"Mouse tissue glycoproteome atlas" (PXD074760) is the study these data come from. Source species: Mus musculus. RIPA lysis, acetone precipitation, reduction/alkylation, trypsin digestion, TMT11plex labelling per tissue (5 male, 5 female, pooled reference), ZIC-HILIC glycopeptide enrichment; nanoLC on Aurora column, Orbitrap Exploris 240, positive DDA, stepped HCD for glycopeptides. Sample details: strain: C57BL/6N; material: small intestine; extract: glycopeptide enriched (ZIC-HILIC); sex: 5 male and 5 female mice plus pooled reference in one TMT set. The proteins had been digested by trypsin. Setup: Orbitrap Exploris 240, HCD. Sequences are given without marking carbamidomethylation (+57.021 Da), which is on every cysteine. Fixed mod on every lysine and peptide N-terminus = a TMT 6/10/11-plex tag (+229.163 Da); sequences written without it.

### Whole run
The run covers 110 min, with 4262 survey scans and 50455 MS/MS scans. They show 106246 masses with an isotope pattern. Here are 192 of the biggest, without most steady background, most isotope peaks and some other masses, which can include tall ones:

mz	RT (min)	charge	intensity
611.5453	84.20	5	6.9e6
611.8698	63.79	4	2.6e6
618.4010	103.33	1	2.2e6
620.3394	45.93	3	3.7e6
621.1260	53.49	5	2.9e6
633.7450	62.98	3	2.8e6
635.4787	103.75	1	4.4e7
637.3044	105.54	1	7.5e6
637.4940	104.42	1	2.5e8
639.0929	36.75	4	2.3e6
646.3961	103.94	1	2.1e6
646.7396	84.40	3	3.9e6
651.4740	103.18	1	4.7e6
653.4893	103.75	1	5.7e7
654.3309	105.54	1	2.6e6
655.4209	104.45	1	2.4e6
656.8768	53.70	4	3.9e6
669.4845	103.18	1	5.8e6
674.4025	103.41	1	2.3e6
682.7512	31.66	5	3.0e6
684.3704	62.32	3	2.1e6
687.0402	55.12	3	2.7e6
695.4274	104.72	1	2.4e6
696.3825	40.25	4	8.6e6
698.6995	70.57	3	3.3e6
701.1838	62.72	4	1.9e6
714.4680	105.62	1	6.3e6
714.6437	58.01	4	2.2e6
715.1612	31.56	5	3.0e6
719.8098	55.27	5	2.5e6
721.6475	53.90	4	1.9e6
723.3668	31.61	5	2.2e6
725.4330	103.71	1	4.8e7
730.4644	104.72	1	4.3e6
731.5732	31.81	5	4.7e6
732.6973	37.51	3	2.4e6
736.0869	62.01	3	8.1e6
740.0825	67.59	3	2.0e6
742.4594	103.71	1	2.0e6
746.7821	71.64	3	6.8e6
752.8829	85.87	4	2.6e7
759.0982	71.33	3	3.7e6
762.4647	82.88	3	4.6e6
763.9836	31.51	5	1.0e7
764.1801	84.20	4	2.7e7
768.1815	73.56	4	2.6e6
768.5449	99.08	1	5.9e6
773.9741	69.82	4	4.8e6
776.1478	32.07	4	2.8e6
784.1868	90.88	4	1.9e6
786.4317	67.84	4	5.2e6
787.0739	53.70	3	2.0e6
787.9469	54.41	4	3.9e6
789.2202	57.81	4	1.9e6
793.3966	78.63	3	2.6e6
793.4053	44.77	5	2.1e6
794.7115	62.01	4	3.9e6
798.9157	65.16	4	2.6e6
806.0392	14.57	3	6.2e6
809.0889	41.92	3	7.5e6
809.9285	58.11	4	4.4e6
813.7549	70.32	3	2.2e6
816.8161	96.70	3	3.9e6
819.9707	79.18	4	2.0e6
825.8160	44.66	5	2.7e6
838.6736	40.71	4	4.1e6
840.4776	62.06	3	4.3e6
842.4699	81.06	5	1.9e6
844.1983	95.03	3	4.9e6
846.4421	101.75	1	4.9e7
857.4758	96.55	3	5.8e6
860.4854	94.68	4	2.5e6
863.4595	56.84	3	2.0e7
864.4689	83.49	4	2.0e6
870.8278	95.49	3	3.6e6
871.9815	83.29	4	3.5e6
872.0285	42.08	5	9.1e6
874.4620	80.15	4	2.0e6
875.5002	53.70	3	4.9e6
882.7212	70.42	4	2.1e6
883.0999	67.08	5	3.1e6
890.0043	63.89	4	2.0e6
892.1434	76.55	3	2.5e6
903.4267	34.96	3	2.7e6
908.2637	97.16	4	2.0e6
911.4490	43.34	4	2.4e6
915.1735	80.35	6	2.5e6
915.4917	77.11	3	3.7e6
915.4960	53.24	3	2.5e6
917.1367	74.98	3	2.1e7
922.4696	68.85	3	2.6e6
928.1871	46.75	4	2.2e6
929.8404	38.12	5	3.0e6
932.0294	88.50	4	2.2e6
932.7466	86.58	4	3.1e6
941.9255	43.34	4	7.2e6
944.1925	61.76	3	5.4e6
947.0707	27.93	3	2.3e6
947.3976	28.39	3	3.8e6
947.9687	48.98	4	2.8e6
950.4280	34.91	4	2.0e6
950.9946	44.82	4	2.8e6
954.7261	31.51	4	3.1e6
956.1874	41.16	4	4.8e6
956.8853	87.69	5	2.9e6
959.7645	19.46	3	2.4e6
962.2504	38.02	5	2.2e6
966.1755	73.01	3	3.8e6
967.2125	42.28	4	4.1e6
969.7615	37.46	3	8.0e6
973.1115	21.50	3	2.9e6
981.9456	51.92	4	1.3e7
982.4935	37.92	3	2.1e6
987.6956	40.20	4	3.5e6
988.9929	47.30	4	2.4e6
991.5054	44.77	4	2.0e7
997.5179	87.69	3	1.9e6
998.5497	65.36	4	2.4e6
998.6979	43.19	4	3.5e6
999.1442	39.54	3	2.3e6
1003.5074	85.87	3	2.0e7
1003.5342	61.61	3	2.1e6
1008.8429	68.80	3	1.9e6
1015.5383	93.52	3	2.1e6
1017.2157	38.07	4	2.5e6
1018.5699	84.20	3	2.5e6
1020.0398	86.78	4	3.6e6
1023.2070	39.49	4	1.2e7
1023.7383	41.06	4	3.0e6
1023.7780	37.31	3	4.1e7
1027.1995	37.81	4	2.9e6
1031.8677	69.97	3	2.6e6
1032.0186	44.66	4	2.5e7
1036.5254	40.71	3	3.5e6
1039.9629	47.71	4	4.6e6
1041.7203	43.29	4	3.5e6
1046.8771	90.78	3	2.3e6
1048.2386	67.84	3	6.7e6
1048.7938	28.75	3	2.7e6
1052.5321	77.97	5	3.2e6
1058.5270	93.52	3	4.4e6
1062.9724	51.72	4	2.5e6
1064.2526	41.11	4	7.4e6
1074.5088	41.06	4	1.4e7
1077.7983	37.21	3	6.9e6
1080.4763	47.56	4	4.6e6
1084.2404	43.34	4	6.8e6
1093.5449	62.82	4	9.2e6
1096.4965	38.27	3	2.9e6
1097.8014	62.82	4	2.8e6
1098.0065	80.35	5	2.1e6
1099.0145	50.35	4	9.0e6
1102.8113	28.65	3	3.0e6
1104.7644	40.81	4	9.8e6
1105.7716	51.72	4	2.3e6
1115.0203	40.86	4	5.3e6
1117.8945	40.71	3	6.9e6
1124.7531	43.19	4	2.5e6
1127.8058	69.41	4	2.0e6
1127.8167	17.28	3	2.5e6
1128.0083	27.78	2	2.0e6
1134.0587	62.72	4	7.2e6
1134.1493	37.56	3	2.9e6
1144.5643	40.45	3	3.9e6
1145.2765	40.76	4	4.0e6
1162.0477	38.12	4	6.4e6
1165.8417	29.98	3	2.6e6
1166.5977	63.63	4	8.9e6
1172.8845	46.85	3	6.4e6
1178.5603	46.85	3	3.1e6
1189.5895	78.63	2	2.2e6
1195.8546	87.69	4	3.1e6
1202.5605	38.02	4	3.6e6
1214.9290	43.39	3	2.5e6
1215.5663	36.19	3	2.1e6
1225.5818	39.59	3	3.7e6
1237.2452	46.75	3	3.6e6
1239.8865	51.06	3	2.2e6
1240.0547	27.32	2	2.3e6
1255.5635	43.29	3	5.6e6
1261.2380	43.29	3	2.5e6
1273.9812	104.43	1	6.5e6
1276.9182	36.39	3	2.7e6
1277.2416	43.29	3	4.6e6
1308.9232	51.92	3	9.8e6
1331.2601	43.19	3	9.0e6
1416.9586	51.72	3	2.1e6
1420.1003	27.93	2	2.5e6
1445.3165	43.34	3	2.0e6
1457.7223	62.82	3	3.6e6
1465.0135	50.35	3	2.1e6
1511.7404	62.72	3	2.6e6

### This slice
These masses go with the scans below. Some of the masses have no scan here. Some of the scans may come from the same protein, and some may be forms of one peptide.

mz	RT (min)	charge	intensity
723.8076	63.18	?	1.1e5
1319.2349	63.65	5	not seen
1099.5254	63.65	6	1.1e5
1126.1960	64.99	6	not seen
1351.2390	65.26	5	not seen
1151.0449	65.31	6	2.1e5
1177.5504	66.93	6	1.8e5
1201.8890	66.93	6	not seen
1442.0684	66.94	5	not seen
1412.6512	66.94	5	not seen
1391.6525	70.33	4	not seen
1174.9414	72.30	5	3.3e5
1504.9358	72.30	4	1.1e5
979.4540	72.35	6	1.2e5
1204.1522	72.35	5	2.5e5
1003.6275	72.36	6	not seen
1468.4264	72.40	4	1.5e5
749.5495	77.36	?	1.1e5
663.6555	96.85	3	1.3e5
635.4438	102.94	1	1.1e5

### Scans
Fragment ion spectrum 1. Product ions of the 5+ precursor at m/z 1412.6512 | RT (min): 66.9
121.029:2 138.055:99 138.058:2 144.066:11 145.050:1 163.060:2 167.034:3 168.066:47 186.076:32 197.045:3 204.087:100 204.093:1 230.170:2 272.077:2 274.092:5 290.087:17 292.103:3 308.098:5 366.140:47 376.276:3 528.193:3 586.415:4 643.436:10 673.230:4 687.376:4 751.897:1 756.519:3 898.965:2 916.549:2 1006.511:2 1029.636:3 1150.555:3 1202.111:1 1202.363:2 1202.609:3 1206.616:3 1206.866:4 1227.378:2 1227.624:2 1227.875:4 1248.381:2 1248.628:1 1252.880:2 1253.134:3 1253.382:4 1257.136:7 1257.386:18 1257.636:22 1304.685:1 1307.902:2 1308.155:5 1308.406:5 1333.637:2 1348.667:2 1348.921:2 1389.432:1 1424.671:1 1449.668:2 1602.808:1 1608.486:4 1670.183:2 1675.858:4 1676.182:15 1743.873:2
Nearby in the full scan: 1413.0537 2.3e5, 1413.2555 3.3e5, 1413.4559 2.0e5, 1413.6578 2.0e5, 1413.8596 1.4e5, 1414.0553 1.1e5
Likeliest peptide: INHCKFDEFFSQGCAPGYEKNSTLCDLCIGPLK carrying about 2237 Da of N-glycan of unsettled composition (0.90)
Peaks accounted for:
121.029 2 unknown
138.055 99 oxonium HexNAc fragment
138.058 2 unknown
144.066 11 oxonium HexNAc fragment
145.050 1 unknown
163.060 2 unknown
167.034 3 unknown
168.066 47 oxonium HexNAc-2H2O
186.076 32 oxonium HexNAc-H2O
197.045 3 unknown
204.087 100 oxonium HexNAc
204.093 1 unknown
230.170 2 whole tag
272.077 2 unknown
274.092 5 unknown
290.087 17 oxonium NeuGc-H2O
292.103 3 unknown
308.098 5 oxonium NeuGc
366.140 47 oxonium HexHexNAc
376.276 3 y1
528.193 3 oxonium Hex2HexNAc
586.415 4 y3
643.436 10 y4
673.230 4 unknown
687.376 4 b7^2
751.897 1 b8^2
756.519 3 y5
898.965 2 b10^2
916.549 2 y6
1006.511 2 b12^2
1029.636 3 y7
1150.555 3 b15^2
1202.111 1 unknown
1202.363 2 unknown
1202.609 3 unknown
1206.616 3 unknown
1206.866 4 unknown
1227.378 2 unknown
1227.624 2 unknown
1227.875 4 unknown
1248.381 2 unknown
1248.628 1 unknown
1252.880 2 unknown
1253.134 3 unknown
1253.382 4 unknown
1257.136 7 Y1^4
1257.386 18 Y1^4 iso1
1257.636 22 Y1^4 iso2
1304.685 1 y9
1307.902 2 Y2^4
1308.155 5 Y2^4 iso1
1308.406 5 Y2^4 iso2
1333.637 2 unknown
1348.667 2 unknown
1348.921 2 unknown
1389.432 1 unknown
1424.671 1 unknown
1449.668 2 unknown
1602.808 1 unknown
1608.486 4 unknown
1670.183 2 unknown
1675.858 4 Y1^3
1676.182 15 Y1^3 iso1
1743.873 2 unknown

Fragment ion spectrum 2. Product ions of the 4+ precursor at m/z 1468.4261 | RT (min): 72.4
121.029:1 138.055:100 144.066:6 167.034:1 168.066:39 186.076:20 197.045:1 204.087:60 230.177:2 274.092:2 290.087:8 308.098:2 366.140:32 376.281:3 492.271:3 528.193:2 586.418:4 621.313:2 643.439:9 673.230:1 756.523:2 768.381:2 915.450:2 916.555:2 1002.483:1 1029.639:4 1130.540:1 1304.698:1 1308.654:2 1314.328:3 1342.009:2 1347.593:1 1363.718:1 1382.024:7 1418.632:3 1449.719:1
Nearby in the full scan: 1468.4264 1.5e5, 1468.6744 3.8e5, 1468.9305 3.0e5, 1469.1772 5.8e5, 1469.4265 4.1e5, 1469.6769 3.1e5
Likeliest peptide: FDEFFSQGCAPGYEKNSTLCDLCIGPLK carrying about 1930 Da of N-glycan of unsettled composition (0.90)
Peaks accounted for:
121.029 1 unknown
138.055 100 oxonium HexNAc fragment
144.066 6 oxonium HexNAc fragment
167.034 1 unknown
168.066 39 oxonium HexNAc-2H2O
186.076 20 oxonium HexNAc-H2O
197.045 1 unknown
204.087 60 oxonium HexNAc
230.177 2 unknown
274.092 2 unknown
290.087 8 oxonium NeuGc-H2O
308.098 2 oxonium NeuGc
366.140 32 oxonium HexHexNAc
376.281 3 y1
492.271 3 b2
528.193 2 oxonium Hex2HexNAc
586.418 4 y3
621.313 2 b3
643.439 9 y4
673.230 1 unknown
756.523 2 y5
768.381 2 b4
915.450 2 b5
916.555 2 y6
1002.483 1 b6
1029.639 4 y7
1130.540 1 b7
1304.698 1 y9
1308.654 2 unknown
1314.328 3 Y0^3
1342.009 2 unknown
1347.593 1 b9
1363.718 1 unknown
1382.024 7 Y1^3
1418.632 3 b10
1449.719 1 Y2^3

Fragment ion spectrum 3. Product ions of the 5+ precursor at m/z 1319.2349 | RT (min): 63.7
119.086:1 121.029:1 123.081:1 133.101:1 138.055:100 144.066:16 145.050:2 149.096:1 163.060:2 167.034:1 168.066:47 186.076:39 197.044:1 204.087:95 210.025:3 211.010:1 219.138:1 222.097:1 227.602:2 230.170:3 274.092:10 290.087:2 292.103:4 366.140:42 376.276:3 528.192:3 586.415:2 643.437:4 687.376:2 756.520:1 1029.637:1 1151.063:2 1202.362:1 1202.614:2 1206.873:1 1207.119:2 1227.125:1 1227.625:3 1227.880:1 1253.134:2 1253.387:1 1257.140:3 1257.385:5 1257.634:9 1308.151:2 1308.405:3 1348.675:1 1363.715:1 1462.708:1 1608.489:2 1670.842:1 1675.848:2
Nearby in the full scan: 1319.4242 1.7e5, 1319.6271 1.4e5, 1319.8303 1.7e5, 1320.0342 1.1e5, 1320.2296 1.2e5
Likeliest peptide: none found

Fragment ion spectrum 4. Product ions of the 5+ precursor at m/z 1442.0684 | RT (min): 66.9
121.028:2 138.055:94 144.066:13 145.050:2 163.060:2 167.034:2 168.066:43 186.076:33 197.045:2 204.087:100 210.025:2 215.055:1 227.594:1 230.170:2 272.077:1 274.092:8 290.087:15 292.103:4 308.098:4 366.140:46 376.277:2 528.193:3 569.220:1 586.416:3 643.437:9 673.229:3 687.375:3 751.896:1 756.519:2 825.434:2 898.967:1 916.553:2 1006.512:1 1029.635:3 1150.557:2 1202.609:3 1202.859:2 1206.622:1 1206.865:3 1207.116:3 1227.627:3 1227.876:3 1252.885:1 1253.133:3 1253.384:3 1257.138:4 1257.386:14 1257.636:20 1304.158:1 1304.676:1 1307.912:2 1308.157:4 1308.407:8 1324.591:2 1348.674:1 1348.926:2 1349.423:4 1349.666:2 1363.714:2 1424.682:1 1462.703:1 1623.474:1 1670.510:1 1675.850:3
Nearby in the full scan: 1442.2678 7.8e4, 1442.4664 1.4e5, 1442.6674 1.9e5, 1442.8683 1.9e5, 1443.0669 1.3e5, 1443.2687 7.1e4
Likeliest peptide: INHCKFDEFFSQGCAPGYEKNSTLCDLCIGPLK carrying about 2384 Da of N-glycan of unsettled composition (0.90)
Peaks accounted for:
121.028 2 unknown
138.055 94 oxonium HexNAc fragment
144.066 13 oxonium HexNAc fragment
145.050 2 unknown
163.060 2 unknown
167.034 2 unknown
168.066 43 oxonium HexNAc-2H2O
186.076 33 oxonium HexNAc-H2O
197.045 2 unknown
204.087 100 oxonium HexNAc
210.025 2 unknown
215.055 1 unknown
227.594 1 unknown
230.170 2 whole tag
272.077 1 unknown
274.092 8 oxonium NeuAc-H2O
290.087 15 unknown
292.103 4 oxonium NeuAc
308.098 4 unknown
366.140 46 oxonium HexHexNAc
376.277 2 y1
528.193 3 oxonium Hex2HexNAc
569.220 1 unknown
586.416 3 y3
643.437 9 y4
673.229 3 unknown
687.375 3 b7^2
751.896 1 b8^2
756.519 2 y5
825.434 2 b9^2
898.967 1 b10^2
916.553 2 y6
1006.512 1 b12^2
1029.635 3 y7
1150.557 2 b15^2
1202.609 3 unknown
1202.859 2 unknown
1206.622 1 unknown
1206.865 3 unknown
1207.116 3 unknown
1227.627 3 unknown
1227.876 3 unknown
1252.885 1 unknown
1253.133 3 unknown
1253.384 3 unknown
1257.138 4 Y1^4
1257.386 14 Y1^4 iso1
1257.636 20 Y1^4 iso2
1304.158 1 unknown
1304.676 1 unknown
1307.912 2 Y2^4
1308.157 4 Y2^4 iso1
1308.407 8 Y2^4 iso2
1324.591 2 unknown
1348.674 1 unknown
1348.926 2 unknown
1349.423 4 unknown
1349.666 2 unknown
1363.714 2 unknown
1424.682 1 unknown
1462.703 1 unknown
1623.474 1 unknown
1670.510 1 unknown
1675.850 3 Y1^3

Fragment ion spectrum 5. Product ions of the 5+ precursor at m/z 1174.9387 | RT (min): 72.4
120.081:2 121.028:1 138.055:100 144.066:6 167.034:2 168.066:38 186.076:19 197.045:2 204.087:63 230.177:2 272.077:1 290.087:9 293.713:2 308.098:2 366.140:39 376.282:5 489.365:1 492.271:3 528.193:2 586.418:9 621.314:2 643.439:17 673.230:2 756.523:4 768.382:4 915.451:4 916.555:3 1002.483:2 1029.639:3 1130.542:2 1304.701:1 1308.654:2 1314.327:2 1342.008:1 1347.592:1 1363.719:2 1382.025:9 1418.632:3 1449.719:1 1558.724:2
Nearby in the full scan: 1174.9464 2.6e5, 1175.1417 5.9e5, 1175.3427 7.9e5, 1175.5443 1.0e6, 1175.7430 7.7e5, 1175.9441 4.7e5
Likeliest peptide: FDEFFSQGCAPGYEKN(HexNAc4Hex5NeuGc1)STLCDLCIGPLK (0.90)
Peaks accounted for:
120.081 2 Imm-F
121.028 1 unknown
138.055 100 oxonium HexNAc fragment
144.066 6 oxonium HexNAc fragment
167.034 2 unknown
168.066 38 oxonium HexNAc-2H2O
186.076 19 oxonium HexNAc-H2O
197.045 2 unknown
204.087 63 oxonium HexNAc
230.177 2 unknown
272.077 1 unknown
290.087 9 oxonium NeuGc-H2O
293.713 2 y3^2
308.098 2 oxonium NeuGc
366.140 39 oxonium HexHexNAc
376.282 5 y1
489.365 1 y2
492.271 3 b2
528.193 2 oxonium Hex2HexNAc
586.418 9 y3
621.314 2 b3
643.439 17 y4
673.230 2 unknown
756.523 4 y5
768.382 4 b4
915.451 4 b5
916.555 3 y6
1002.483 2 b6
1029.639 3 y7
1130.542 2 b7
1304.701 1 y9
1308.654 2 unknown
1314.327 2 Y0^3
1342.008 1 unknown
1347.592 1 b9
1363.719 2 unknown
1382.025 9 Y1^3
1418.632 3 b10
1449.719 1 Y2^3
1558.724 2 unknown

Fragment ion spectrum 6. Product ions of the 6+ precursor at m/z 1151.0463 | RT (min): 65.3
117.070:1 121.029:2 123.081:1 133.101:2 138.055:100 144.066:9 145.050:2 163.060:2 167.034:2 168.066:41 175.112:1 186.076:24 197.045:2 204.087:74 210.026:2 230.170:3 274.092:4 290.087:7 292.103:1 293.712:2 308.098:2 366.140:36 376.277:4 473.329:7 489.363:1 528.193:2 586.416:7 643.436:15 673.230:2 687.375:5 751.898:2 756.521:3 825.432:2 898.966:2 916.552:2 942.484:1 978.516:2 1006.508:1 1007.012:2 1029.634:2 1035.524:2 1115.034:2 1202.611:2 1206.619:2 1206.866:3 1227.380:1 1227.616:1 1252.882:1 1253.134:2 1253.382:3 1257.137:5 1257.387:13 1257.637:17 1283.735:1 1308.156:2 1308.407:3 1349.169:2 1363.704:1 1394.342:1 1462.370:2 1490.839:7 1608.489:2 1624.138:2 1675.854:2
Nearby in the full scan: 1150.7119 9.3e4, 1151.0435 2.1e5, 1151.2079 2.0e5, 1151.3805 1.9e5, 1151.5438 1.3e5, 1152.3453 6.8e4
Likeliest peptide: no reliable match

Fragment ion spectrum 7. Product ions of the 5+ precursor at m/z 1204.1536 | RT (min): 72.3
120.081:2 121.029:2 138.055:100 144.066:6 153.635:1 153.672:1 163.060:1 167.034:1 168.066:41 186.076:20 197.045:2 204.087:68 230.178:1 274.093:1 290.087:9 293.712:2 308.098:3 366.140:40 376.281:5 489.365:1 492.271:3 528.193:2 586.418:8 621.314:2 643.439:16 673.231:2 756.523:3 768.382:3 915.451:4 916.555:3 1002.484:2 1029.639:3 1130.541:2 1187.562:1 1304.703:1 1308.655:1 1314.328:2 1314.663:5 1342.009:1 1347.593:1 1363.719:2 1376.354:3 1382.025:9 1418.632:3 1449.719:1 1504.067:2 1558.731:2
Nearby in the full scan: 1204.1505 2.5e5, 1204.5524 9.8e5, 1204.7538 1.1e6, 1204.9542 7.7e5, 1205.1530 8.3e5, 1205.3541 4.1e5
Likeliest peptide: FDEFFSQGCAPGYEKNSTLCDLCIGPLK, glycosylated (about 2076 Da of glycan, composition uncertain) (0.90)
Peaks accounted for:
120.081 2 Imm-F
121.029 2 unknown
138.055 100 oxonium HexNAc fragment
144.066 6 oxonium HexNAc fragment
153.635 1 unknown
153.672 1 unknown
163.060 1 unknown
167.034 1 unknown
168.066 41 oxonium HexNAc-2H2O
186.076 20 oxonium HexNAc-H2O
197.045 2 unknown
204.087 68 oxonium HexNAc
230.178 1 unknown
274.093 1 oxonium NeuAc-H2O
290.087 9 unknown
293.712 2 y3^2
308.098 3 unknown
366.140 40 oxonium HexHexNAc
376.281 5 y1
489.365 1 y2
492.271 3 b2
528.193 2 oxonium Hex2HexNAc
586.418 8 y3
621.314 2 b3
643.439 16 y4
673.231 2 unknown
756.523 3 y5
768.382 3 b4
915.451 4 b5
916.555 3 y6
1002.484 2 b6
1029.639 3 y7
1130.541 2 b7
1187.562 1 b8
1304.703 1 y9
1308.655 1 unknown
1314.328 2 Y0^3
1314.663 5 Y0^3 iso1
1342.009 1 unknown
1347.593 1 b9
1363.719 2 unknown
1376.354 3 unknown
1382.025 9 Y1^3
1418.632 3 b10
1449.719 1 Y2^3
1504.067 2 unknown
1558.731 2 unknown

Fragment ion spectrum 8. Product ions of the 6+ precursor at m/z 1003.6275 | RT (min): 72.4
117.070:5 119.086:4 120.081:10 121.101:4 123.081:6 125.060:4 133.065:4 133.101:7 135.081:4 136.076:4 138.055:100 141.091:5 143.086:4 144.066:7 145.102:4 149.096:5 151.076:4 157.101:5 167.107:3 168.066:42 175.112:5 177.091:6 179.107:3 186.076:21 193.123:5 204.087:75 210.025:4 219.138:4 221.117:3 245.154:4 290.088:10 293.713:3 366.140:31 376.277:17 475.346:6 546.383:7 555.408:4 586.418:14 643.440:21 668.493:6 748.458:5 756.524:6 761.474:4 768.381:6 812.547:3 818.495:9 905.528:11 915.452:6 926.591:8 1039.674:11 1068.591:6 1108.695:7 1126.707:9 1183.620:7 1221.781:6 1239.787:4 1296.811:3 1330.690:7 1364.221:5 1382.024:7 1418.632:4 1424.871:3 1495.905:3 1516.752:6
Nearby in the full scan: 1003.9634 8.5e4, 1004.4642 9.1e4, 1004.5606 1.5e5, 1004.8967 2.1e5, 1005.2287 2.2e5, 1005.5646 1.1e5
Likeliest peptide: unassigned

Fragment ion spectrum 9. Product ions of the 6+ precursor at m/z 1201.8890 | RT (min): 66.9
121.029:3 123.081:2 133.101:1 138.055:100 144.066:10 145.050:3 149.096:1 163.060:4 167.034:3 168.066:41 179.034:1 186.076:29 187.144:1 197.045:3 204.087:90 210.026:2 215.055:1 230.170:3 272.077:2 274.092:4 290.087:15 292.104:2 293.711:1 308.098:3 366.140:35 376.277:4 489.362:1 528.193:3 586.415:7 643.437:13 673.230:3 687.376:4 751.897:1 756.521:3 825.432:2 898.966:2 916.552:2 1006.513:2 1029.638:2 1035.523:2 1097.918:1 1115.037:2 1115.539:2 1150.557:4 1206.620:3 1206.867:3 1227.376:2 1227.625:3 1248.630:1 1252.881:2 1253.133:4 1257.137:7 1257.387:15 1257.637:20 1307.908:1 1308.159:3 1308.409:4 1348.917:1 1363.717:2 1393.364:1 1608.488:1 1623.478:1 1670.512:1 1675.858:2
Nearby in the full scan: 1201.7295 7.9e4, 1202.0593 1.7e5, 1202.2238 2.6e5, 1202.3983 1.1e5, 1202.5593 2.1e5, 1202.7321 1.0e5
Likeliest peptide: no confident match

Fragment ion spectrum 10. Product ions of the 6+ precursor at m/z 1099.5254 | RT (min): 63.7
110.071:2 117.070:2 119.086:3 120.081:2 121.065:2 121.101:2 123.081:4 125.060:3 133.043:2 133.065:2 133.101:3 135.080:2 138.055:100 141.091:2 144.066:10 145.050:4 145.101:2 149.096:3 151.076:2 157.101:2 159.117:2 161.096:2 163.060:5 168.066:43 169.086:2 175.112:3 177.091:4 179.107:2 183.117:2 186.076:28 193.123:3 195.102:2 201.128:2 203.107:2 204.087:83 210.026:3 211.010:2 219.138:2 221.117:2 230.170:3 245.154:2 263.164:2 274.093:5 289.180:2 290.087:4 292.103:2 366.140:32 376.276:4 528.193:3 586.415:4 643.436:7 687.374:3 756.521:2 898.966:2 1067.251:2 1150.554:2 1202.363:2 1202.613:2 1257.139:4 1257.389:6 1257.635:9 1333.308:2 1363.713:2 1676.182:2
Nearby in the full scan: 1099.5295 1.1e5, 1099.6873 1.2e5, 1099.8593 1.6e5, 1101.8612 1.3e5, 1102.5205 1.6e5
Likeliest peptide: no reliable match

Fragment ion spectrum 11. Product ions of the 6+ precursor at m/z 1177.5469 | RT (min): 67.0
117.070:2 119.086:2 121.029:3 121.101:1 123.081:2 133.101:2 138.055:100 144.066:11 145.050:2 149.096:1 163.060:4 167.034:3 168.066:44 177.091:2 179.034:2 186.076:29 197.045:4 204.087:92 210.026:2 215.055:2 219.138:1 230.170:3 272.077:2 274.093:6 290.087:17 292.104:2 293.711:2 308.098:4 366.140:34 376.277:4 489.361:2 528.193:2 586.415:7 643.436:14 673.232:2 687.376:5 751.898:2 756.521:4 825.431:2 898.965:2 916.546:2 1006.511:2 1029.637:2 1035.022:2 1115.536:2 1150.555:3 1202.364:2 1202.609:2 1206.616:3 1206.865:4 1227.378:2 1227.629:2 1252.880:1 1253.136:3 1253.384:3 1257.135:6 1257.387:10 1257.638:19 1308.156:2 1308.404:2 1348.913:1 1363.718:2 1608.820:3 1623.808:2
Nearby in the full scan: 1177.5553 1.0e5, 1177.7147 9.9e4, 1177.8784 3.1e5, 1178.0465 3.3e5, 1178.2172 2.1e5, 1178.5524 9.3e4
Likeliest peptide: not identified

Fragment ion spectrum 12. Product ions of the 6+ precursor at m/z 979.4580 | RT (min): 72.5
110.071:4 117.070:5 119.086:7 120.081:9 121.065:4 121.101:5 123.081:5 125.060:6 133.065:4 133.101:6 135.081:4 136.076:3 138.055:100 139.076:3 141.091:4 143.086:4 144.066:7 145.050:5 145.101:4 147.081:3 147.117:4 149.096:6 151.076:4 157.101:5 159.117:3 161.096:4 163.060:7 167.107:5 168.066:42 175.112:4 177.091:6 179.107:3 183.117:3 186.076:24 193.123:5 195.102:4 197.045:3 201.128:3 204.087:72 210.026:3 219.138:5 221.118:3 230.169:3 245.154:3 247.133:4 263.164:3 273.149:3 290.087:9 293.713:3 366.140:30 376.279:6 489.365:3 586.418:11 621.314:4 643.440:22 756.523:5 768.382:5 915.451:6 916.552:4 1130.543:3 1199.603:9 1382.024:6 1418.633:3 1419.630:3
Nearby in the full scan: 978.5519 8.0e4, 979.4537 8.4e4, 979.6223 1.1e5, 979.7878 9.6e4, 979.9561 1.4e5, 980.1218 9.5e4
Likeliest peptide: no peptide assigned

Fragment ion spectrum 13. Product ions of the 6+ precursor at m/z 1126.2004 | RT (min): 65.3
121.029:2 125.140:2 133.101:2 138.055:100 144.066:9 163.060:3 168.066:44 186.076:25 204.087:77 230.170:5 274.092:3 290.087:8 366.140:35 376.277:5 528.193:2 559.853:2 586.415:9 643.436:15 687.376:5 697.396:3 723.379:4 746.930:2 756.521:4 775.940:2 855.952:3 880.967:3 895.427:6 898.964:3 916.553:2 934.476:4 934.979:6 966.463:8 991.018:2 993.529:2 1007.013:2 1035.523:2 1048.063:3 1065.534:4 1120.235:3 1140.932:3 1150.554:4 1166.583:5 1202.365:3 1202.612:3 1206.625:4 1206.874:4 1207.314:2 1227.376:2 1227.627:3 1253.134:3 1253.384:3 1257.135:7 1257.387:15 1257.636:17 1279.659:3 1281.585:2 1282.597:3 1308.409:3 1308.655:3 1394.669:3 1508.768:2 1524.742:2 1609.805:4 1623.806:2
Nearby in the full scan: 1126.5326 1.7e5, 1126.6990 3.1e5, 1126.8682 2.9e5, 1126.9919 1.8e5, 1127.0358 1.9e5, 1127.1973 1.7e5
Likeliest peptide: not identified

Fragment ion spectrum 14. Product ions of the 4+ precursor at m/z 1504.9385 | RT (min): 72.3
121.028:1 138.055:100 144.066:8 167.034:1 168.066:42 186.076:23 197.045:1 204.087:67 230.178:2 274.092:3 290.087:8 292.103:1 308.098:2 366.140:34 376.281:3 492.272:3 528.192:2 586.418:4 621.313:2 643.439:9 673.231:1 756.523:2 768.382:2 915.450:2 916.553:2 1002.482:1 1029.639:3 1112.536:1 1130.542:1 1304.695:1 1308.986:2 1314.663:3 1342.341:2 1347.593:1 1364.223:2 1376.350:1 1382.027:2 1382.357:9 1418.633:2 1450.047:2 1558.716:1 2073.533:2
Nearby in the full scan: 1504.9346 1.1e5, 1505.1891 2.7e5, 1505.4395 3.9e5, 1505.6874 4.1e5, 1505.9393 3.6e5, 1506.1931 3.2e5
Likeliest peptide: unassigned

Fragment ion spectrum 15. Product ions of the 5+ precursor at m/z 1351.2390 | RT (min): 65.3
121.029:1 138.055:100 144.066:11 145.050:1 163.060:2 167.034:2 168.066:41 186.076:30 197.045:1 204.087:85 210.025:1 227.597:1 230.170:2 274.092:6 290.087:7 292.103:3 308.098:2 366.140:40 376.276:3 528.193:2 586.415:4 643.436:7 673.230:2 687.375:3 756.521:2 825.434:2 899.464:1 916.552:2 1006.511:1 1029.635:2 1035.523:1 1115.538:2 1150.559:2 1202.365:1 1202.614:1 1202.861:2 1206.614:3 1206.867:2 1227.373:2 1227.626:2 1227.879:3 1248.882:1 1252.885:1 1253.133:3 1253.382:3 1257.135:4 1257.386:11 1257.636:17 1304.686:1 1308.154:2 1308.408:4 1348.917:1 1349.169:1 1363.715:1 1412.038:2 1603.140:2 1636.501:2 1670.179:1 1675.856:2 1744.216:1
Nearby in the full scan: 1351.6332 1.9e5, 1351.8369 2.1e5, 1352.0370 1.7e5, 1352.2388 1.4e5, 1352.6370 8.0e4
Likeliest peptide: unassigned

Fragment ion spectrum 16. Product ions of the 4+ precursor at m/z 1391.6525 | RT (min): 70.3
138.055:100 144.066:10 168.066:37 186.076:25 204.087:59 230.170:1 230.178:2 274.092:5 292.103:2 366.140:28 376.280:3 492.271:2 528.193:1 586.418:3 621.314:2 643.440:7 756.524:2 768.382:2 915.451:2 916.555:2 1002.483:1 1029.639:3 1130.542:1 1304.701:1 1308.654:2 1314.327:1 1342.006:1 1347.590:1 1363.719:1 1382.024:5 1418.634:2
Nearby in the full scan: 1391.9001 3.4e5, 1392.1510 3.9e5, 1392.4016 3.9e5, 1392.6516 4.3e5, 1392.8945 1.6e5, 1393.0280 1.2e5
Likeliest peptide: FDEFFSQGCAPGYEKNSTLCDLCIGPLK plus an N-glycan near 1623 Da; its composition is open (0.90)
Peaks accounted for:
138.055 100 oxonium HexNAc fragment
144.066 10 oxonium HexNAc fragment
168.066 37 oxonium HexNAc-2H2O
186.076 25 oxonium HexNAc-H2O
204.087 59 oxonium HexNAc
230.170 1 whole tag
230.178 2 unknown
274.092 5 unknown
292.103 2 unknown
366.140 28 oxonium HexHexNAc
376.280 3 y1
492.271 2 b2
528.193 1 oxonium Hex2HexNAc
586.418 3 y3
621.314 2 b3
643.440 7 y4
756.524 2 y5
768.382 2 b4
915.451 2 b5
916.555 2 y6
1002.483 1 b6
1029.639 3 y7
1130.542 1 b7
1304.701 1 y9
1308.654 2 unknown
1314.327 1 Y0^3
1342.006 1 unknown
1347.590 1 b9
1363.719 1 unknown
1382.024 5 Y1^3
1418.634 2 b10

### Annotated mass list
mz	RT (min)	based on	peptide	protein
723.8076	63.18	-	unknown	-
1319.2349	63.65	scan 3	unknown	-
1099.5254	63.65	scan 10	unknown	-
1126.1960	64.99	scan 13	unknown	-
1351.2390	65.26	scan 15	unknown	-
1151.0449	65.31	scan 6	unknown	-
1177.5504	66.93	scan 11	unknown	-
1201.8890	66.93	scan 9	unknown	-
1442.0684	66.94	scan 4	INHCKFDEFFSQGCAPGYEKNSTLCDLCIGPLK plus an N-glycan near 2384 Da; its composition is open	Tf
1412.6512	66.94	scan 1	INHCKFDEFFSQGCAPGYEKNSTLCDLCIGPLK with an N-glycan of about 2237 Da, composition not settled	Tf
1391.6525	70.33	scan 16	FDEFFSQGCAPGYEKNSTLCDLCIGPLK with an N-glycan of about 1623 Da, composition not settled	Tf
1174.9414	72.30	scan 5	FDEFFSQGCAPGYEKN(HexNAc4Hex5NeuGc1)STLCDLCIGPLK	Tf
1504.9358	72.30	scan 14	unknown	-
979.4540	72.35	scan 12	unknown	-
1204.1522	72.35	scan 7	FDEFFSQGCAPGYEKNSTLCDLCIGPLK with an N-glycan of about 2076 Da, composition not settled	Tf
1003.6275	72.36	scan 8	unknown	-
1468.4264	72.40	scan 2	FDEFFSQGCAPGYEKNSTLCDLCIGPLK with an N-glycan of about 1930 Da, composition not settled	Tf
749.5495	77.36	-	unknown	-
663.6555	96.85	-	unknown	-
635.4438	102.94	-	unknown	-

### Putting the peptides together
- Scans 1, 2, 4, 5, 7 and 16: 2 peptides of Serotransferrin (Tf, Q921I1). These scans cover residues 493-525 of its 697 residues.